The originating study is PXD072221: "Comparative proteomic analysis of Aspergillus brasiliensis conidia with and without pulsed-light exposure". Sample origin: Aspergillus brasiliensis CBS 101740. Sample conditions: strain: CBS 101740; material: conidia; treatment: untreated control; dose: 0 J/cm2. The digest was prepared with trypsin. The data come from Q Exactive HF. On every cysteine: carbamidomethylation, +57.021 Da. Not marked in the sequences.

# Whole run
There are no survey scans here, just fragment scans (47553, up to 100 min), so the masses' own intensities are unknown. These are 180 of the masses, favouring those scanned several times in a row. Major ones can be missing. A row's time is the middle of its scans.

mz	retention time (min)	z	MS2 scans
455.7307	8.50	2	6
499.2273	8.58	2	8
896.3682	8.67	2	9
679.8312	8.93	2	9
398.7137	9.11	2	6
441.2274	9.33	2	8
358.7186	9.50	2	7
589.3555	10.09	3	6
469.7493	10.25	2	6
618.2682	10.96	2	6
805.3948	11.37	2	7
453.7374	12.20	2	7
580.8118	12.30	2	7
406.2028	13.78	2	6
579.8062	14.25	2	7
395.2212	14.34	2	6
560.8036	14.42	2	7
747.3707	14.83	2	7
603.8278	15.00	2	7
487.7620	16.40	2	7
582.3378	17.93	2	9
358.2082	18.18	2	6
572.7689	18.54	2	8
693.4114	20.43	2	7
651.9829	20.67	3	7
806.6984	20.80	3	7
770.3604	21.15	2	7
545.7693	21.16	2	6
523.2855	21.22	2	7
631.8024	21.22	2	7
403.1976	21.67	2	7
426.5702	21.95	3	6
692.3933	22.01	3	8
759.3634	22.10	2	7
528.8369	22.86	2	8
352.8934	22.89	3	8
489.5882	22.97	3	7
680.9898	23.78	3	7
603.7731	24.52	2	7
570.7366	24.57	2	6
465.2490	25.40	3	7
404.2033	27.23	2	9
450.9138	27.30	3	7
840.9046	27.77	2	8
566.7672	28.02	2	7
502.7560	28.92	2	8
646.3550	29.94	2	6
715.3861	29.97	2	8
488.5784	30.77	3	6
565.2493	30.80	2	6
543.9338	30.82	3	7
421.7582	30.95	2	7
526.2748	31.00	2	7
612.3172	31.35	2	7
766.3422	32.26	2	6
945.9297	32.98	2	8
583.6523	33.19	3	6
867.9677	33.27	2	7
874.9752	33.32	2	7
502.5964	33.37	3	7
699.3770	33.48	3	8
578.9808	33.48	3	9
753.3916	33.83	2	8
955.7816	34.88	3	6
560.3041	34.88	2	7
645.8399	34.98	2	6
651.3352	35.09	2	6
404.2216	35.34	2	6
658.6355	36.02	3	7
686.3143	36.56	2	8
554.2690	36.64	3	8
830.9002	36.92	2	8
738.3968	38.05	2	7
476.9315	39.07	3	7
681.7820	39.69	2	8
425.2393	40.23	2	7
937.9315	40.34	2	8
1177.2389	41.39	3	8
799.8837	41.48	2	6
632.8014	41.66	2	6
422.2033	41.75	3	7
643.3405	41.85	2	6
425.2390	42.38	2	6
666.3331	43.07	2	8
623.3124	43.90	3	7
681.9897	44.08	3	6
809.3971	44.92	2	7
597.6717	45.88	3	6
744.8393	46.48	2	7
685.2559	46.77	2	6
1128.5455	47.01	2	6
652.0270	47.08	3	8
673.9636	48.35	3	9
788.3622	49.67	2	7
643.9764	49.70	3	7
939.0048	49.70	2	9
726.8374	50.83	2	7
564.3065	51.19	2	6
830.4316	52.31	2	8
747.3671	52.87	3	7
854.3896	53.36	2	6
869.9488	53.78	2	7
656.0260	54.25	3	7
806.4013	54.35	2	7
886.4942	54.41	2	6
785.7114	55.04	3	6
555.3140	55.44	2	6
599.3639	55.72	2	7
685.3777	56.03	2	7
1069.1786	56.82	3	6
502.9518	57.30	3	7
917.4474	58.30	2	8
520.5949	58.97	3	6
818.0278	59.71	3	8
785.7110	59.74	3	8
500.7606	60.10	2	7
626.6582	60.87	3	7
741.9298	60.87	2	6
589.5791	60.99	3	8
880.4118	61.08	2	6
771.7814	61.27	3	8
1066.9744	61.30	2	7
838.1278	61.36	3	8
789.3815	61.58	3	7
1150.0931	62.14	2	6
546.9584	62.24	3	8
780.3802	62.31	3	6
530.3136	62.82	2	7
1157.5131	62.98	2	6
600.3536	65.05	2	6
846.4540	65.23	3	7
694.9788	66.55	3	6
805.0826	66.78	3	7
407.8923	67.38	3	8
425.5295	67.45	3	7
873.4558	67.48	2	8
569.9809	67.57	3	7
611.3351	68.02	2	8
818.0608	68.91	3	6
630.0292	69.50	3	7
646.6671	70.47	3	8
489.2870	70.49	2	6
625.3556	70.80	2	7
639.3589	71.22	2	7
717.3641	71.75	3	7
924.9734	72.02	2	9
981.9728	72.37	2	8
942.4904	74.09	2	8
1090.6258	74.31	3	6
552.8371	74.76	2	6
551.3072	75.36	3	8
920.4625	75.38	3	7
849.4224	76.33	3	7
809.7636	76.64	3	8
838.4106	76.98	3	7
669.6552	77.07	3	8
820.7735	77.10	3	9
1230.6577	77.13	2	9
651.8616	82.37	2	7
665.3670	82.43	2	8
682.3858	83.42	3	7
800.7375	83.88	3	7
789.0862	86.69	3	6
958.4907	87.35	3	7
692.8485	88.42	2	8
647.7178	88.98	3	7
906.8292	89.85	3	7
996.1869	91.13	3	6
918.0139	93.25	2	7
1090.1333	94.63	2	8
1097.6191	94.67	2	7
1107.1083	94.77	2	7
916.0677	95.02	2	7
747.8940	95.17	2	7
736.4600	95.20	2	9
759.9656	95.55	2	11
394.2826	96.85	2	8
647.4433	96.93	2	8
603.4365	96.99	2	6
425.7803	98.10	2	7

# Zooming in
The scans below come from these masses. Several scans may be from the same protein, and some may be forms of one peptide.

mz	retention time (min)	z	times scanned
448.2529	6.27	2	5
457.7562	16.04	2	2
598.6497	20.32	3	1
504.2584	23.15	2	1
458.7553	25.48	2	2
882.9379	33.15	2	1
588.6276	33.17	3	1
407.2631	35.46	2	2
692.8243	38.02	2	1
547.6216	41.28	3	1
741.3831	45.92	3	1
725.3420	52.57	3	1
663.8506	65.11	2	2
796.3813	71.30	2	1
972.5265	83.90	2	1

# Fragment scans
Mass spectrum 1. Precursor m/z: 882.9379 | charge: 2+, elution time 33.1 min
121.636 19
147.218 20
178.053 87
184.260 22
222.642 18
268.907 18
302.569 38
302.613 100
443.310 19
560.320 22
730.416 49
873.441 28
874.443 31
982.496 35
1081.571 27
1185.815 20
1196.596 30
Annotated peaks: 730.416 y7 | 873.441 parent-H2O 2+ | 982.496 y9 | 1081.571 y10 | 1196.596 y11
Assignment: HTESIDVHDALGSNIR with an M+1 precursor, fairly confident, 90%
Source protein: NADH-ubiquinone oxidoreductase 78 kDa subunit, mitochondrial (ASPBRDRAFT_131030, A0A1L9UC52)

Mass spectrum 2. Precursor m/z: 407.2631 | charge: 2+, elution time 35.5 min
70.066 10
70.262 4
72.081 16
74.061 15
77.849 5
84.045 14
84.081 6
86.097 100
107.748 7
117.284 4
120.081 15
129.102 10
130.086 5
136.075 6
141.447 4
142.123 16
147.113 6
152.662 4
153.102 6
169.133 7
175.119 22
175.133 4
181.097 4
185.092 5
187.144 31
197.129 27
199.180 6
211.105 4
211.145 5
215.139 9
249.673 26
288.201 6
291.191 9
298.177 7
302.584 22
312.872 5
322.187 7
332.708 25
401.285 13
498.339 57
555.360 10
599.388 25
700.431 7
Annotated peaks: 70.066 immonium P | 74.061 immonium T | 86.097 immonium L/I | 175.119 y1 | 187.144 a2 | 197.129 b2-H2O | 211.145 int. PL | 215.139 b2 | 249.673 y4 2+ | 288.201 y2 | 291.191 y5-H2O 2+ | 298.177 b3-H2O | 401.285 y3 | 498.339 y4 | 599.388 y5 | 700.431 y6
Assignment: LTTPLIR, confident, 99%
Source protein: NADH-ubiquinone oxidoreductase 78 kDa subunit, mitochondrial (ASPBRDRAFT_131030, A0A1L9UC52)

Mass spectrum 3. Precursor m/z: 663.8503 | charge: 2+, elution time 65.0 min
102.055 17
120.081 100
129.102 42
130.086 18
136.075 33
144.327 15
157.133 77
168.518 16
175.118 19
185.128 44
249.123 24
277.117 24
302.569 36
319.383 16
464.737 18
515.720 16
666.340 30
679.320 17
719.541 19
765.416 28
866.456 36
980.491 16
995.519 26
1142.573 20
Annotated peaks: 102.055 immonium E | 120.081 immonium F | 129.102 y1-H2O | 130.086 y1-NH3 | 157.133 a2 | 185.128 b2 | 249.123 int. FE-CO | 277.117 int. FE | 666.340 y6 | 765.416 y7 | 866.456 y8 | 995.519 y9 | 1142.573 y10
Assignment: AIFETVGSFVEK, fairly confident, 90%
Source protein: NADH-ubiquinone oxidoreductase 78 kDa subunit, mitochondrial (ASPBRDRAFT_131030, A0A1L9UC52)

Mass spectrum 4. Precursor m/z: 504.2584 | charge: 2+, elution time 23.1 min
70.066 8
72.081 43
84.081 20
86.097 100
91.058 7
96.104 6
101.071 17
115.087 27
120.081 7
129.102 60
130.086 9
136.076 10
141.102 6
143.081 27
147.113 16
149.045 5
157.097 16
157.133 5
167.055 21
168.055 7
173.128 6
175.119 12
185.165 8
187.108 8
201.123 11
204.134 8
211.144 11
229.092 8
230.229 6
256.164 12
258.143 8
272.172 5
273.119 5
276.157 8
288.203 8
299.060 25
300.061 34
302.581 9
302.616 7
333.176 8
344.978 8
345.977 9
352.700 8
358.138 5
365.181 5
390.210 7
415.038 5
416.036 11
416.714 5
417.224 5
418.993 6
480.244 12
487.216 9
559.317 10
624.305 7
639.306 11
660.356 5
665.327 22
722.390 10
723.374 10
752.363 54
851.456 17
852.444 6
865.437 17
Annotated peaks: 84.081 immonium K-NH3 | 86.097 immonium L/I | 101.071 immonium Q | 115.087 a2 | 120.081 immonium F | 129.102 y1-H2O | 130.086 y1-NH3 | 143.081 b2 | 147.113 y1 | 256.164 b3 | 258.143 y2-H2O | 273.119 int. SGQ | 276.157 y2 | 333.176 y3 | 480.244 y4 | 665.327 y6 | 752.363 y7 | 865.437 y8
Assignment: AALSGQFGEK, fairly confident, 90%
Source protein: NADH-ubiquinone oxidoreductase 78 kDa subunit, mitochondrial (ASPBRDRAFT_131030, A0A1L9UC52)

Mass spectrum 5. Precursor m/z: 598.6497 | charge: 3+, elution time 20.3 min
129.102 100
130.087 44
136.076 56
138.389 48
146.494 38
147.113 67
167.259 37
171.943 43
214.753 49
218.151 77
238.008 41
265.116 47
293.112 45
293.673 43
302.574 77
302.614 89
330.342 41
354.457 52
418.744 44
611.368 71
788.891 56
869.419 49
Annotated peaks: 129.102 y1-H2O | 130.087 y1-NH3 | 147.113 y1 | 218.151 y2 | 418.744 b8-H2O 2+ | 611.368 b5 | 788.891 b15 2+ | 869.419 y8
Assignment: RPMIIVGSAAAEHQDAK, fairly confident, 90%
Source protein: NADH-ubiquinone oxidoreductase 78 kDa subunit, mitochondrial (ASPBRDRAFT_131030, A0A1L9UC52)

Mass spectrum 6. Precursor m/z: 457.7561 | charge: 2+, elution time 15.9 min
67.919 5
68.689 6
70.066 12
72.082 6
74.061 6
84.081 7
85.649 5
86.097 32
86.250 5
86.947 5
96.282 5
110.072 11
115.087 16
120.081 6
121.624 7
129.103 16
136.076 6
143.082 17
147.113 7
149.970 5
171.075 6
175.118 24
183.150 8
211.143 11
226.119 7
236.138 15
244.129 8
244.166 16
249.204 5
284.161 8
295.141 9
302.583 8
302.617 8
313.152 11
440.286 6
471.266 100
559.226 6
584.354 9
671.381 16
Annotated peaks: 70.066 immonium P | 74.061 immonium T | 86.097 immonium L/I | 115.087 a2 | 143.082 b2 | 175.118 y1 | 183.150 int. LP-CO | 211.143 int. LP | 226.119 b3-H2O | 236.138 y5 2+ | 244.129 b3 | 284.161 y6-NH3 2+ | 313.152 b4-H2O | 471.266 y5 | 584.354 y6 | 671.381 y7
Assignment: AATSLPGAAR, confident, 99%
Source protein: NADH-ubiquinone oxidoreductase 78 kDa subunit, mitochondrial (ASPBRDRAFT_131030, A0A1L9UC52)

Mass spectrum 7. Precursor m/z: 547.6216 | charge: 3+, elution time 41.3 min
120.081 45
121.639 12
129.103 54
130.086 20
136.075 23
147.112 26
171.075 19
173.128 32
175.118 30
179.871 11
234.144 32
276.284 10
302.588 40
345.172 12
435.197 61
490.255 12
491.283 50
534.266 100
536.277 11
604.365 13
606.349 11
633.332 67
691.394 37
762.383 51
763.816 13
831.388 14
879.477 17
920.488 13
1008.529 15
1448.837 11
Annotated peaks: 129.103 y1-H2O | 130.086 y1-NH3 | 136.075 immonium Y | 147.112 y1 | 234.144 y2 | 435.197 b3 | 491.283 y5 | 534.266 b4 | 604.365 y6 | 633.332 b5 | 691.394 y7 | 762.383 b6 | 831.388 b7-H2O | 879.477 y9 | 1008.529 y10
Assignment: RYDVVESTSLGSLSK, confident, 99%
Source protein: NADH-ubiquinone oxidoreductase 78 kDa subunit, mitochondrial (ASPBRDRAFT_131030, A0A1L9UC52)

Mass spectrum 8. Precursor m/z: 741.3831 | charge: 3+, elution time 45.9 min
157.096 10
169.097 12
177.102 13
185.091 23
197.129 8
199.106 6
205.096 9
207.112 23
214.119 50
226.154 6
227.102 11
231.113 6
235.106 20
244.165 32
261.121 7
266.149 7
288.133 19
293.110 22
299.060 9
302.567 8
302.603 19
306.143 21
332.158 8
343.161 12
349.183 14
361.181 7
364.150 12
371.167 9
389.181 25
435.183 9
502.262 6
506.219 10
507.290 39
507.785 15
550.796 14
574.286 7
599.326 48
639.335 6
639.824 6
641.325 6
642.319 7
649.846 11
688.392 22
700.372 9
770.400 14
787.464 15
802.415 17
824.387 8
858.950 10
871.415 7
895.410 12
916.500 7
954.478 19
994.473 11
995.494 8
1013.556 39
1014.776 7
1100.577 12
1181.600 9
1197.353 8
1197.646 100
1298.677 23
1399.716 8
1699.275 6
Annotated peaks: 157.096 int. PS-CO | 177.102 int. GF-CO | 185.091 int. PS | 199.106 int. TP | 205.096 int. GF | 207.112 int. AY-CO | 214.119 b3 | 226.154 y2-H2O | 227.102 int. PE | 235.106 int. AY | 244.165 y2 | 293.110 int. YE | 306.143 int. AAY | 364.150 int. AYE | 435.183 int. AAYE | 506.219 b5 | 507.290 y9 2+ | 550.796 y10 2+ | 599.326 y11 2+ | 641.325 y12-NH3 2+ | 649.846 y12 2+ | 688.392 y6 | 700.372 y13 2+ | 787.464 y7 | 802.415 y15 2+ | 858.950 y16 2+ | 916.500 y8 | 1013.556 y9 | 1100.577 y10 | 1197.646 y11 | 1298.677 y12 | 1399.716 y13
Assignment: AAAYEIGFTTPSPEVSQTKPK, confident, 99%
Source protein: NADH-ubiquinone oxidoreductase 78 kDa subunit, mitochondrial (ASPBRDRAFT_131030, A0A1L9UC52)

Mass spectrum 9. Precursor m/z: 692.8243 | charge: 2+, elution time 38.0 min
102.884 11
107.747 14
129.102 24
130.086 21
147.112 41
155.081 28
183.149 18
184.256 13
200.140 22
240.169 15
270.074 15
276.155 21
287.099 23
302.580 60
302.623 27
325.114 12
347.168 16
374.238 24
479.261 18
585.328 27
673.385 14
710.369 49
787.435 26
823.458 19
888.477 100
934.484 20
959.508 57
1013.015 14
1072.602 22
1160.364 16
Annotated peaks: 129.102 y1-H2O | 130.086 y1-NH3 | 147.112 y1 | 270.074 b3-NH3 | 276.155 y2 | 287.099 b3 | 710.369 y6 | 823.458 y7 | 934.484 y8-NH3
Assignment: GNDM(ox)QIGTYLEK, fairly confident, 90%
Source protein: NADH-ubiquinone oxidoreductase 78 kDa subunit, mitochondrial (ASPBRDRAFT_131030, A0A1L9UC52)
Further peaks fit a co-eluting peptide: GTGPLATNGIEAGVK (2+, m/z 692.87): 374.238 y4 | 673.385 y7 | 787.435 y8 | 888.477 y9 | 1072.602 y11

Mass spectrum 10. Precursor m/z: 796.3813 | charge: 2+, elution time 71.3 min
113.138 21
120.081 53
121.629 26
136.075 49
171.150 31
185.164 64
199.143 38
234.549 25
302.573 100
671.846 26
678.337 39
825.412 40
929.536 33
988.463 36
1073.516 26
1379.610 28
Annotated peaks: 120.081 immonium F | 136.075 immonium Y | 185.164 a2 | 678.337 y6 | 825.412 y7 | 988.463 y8 | 1379.610 y11
Assignment: VIEDFYFTDSISR, fairly confident, 90%
Source protein: NADH-ubiquinone oxidoreductase 78 kDa subunit, mitochondrial (ASPBRDRAFT_131030, A0A1L9UC52)

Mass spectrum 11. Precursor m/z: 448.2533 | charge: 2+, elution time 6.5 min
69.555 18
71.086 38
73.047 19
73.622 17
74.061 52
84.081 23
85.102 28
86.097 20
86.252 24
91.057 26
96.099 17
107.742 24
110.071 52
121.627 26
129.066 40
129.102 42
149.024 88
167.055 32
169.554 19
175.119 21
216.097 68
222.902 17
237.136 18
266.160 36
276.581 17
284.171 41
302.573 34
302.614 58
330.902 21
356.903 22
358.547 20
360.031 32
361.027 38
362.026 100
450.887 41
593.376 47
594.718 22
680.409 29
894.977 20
Annotated peaks: 74.061 a1 | 84.081 immonium K-NH3 | 86.097 immonium L/I | 110.071 immonium H | 129.102 y1-H2O | 216.097 b2 | 266.160 y2-H2O | 284.171 y2 | 593.376 y5 | 680.409 y6
Assignment: TNSPLVHK, fairly confident, 90%
Source protein: NADH-ubiquinone oxidoreductase 78 kDa subunit, mitochondrial (ASPBRDRAFT_131030, A0A1L9UC52)

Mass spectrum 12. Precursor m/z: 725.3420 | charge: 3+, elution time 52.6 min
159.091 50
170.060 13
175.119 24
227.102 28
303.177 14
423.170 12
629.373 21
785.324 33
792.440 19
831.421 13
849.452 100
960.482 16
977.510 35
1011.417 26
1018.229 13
Annotated peaks: 159.091 immonium W | 175.119 y1 | 227.102 int. PE | 303.177 y2 | 423.170 b4 | 629.373 y5 | 785.324 b7 | 792.440 y6 | 849.452 y7 | 960.482 y8-NH3 | 977.510 y8 | 1011.417 b9
Assignment: HGNNFNTPEWQGYNVLQR, confident, 99%
Source protein: NADH-ubiquinone oxidoreductase 78 kDa subunit, mitochondrial (ASPBRDRAFT_131030, A0A1L9UC52)

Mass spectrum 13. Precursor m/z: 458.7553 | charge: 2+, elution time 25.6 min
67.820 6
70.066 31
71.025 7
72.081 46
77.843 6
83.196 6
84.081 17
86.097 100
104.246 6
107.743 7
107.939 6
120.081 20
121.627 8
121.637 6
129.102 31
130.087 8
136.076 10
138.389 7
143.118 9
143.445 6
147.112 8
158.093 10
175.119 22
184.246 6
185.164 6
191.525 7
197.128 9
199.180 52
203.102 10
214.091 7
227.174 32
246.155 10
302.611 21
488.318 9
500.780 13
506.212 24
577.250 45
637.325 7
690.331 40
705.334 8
Annotated peaks: 86.097 immonium L/I | 158.093 y1-NH3 | 175.119 y1 | 199.180 a2 | 227.174 b2 | 506.212 y4 | 577.250 y5 | 690.331 y6
Assignment: LLIAGNCR, fairly confident, 95%
Source protein: NADH-ubiquinone oxidoreductase 78 kDa subunit, mitochondrial (ASPBRDRAFT_131030, A0A1L9UC52)

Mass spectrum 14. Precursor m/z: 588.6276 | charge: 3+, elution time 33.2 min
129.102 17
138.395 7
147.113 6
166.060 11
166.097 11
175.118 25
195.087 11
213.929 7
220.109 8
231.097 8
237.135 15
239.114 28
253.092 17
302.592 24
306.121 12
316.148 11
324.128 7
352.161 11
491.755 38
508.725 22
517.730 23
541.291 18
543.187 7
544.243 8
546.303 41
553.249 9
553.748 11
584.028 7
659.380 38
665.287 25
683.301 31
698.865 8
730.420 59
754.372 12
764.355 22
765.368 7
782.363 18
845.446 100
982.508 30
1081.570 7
Annotated peaks: 175.118 y1 | 231.097 int. TE | 237.135 int. VH | 239.114 b2 | 253.092 int. HD | 316.148 int. SID | 324.128 int. HDA | 352.161 int. DVH | 491.755 y9 2+ | 508.725 b9-H2O 2+ | 517.730 b9 2+ | 541.291 y10 2+ | 544.243 b10-H2O 2+ | 546.303 y5 | 553.249 b10 2+ | 553.748 b10 2+ isotope | 659.380 y6 | 665.287 b6-H2O | 683.301 b6 | 698.865 y13 2+ | 730.420 y7 | 754.372 y14-H2O 2+ | 764.355 b7-H2O | 782.363 b7 | 845.446 y8 | 982.508 y9 | 1081.570 y10
Assignment: HTESIDVHDALGSNIR, confident, 99%
Source protein: NADH-ubiquinone oxidoreductase 78 kDa subunit, mitochondrial (ASPBRDRAFT_131030, A0A1L9UC52)

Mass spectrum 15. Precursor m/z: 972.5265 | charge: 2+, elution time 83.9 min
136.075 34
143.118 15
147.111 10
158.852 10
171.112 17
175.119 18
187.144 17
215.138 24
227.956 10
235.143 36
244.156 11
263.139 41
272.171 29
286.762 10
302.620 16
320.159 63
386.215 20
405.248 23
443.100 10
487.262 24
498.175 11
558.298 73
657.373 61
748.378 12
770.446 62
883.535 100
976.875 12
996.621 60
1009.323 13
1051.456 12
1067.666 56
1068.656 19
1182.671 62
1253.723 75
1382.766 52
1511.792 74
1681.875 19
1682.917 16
Annotated peaks: 136.075 immonium Y | 143.118 int. GI-CO | 171.112 int. GI | 175.119 y1 | 235.143 a2 | 263.139 b2 | 272.171 y2 | 320.159 b3 | 386.215 y3 | 487.262 y4 | 558.298 y5 | 657.373 y6 | 770.446 y7 | 883.535 y8 | 996.621 y9 | 1067.666 y10 | 1182.671 y11 | 1253.723 y12 | 1382.766 y13 | 1511.792 y14
Assignment: VYGIEEADAILLVATNPR, confident, 99%
Source protein: NADH-ubiquinone oxidoreductase 78 kDa subunit, mitochondrial (ASPBRDRAFT_131030, A0A1L9UC52)

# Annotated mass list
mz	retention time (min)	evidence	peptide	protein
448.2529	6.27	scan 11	TNSPLVHK	NADH-ubiquinone oxidoreductase 78 kDa subunit, mitochondrial (A0A1L9UC52)
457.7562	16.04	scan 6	AATSLPGAAR	NADH-ubiquinone oxidoreductase 78 kDa subunit, mitochondrial (A0A1L9UC52)
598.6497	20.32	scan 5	RPMIIVGSAAAEHQDAK	NADH-ubiquinone oxidoreductase 78 kDa subunit, mitochondrial (A0A1L9UC52)
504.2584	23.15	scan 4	AALSGQFGEK	NADH-ubiquinone oxidoreductase 78 kDa subunit, mitochondrial (A0A1L9UC52)
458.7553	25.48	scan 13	LLIAGNCR	NADH-ubiquinone oxidoreductase 78 kDa subunit, mitochondrial (A0A1L9UC52)
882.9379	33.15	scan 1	HTESIDVHDALGSNIR with an M+1 precursor	NADH-ubiquinone oxidoreductase 78 kDa subunit, mitochondrial (A0A1L9UC52)
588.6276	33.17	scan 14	HTESIDVHDALGSNIR	NADH-ubiquinone oxidoreductase 78 kDa subunit, mitochondrial (A0A1L9UC52)
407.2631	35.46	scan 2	LTTPLIR	NADH-ubiquinone oxidoreductase 78 kDa subunit, mitochondrial (A0A1L9UC52)
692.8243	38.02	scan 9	GNDM(ox)QIGTYLEK	NADH-ubiquinone oxidoreductase 78 kDa subunit, mitochondrial (A0A1L9UC52)
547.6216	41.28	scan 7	RYDVVESTSLGSLSK	NADH-ubiquinone oxidoreductase 78 kDa subunit, mitochondrial (A0A1L9UC52)
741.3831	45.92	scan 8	AAAYEIGFTTPSPEVSQTKPK	NADH-ubiquinone oxidoreductase 78 kDa subunit, mitochondrial (A0A1L9UC52)
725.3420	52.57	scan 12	HGNNFNTPEWQGYNVLQR	NADH-ubiquinone oxidoreductase 78 kDa subunit, mitochondrial (A0A1L9UC52)
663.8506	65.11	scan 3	AIFETVGSFVEK	NADH-ubiquinone oxidoreductase 78 kDa subunit, mitochondrial (A0A1L9UC52)
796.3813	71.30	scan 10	VIEDFYFTDSISR	NADH-ubiquinone oxidoreductase 78 kDa subunit, mitochondrial (A0A1L9UC52)
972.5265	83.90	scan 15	VYGIEEADAILLVATNPR	NADH-ubiquinone oxidoreductase 78 kDa subunit, mitochondrial (A0A1L9UC52)

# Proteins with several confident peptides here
- Scans 1, 2, 3, 4, 5, 6, 7, 8, 9, 10, 11, 12, 13, 14 and 15: 14 peptides of NADH-ubiquinone oxidoreductase 78 kDa subunit, mitochondrial (ASPBRDRAFT_131030, A0A1L9UC52). These scans cover residues 71-78, 106-113, 205-216, 251-266, 306-312, 398-415, 461-470, 476-522, 527-547, 610-619, 657-671 and 691-703 of its 737 residues.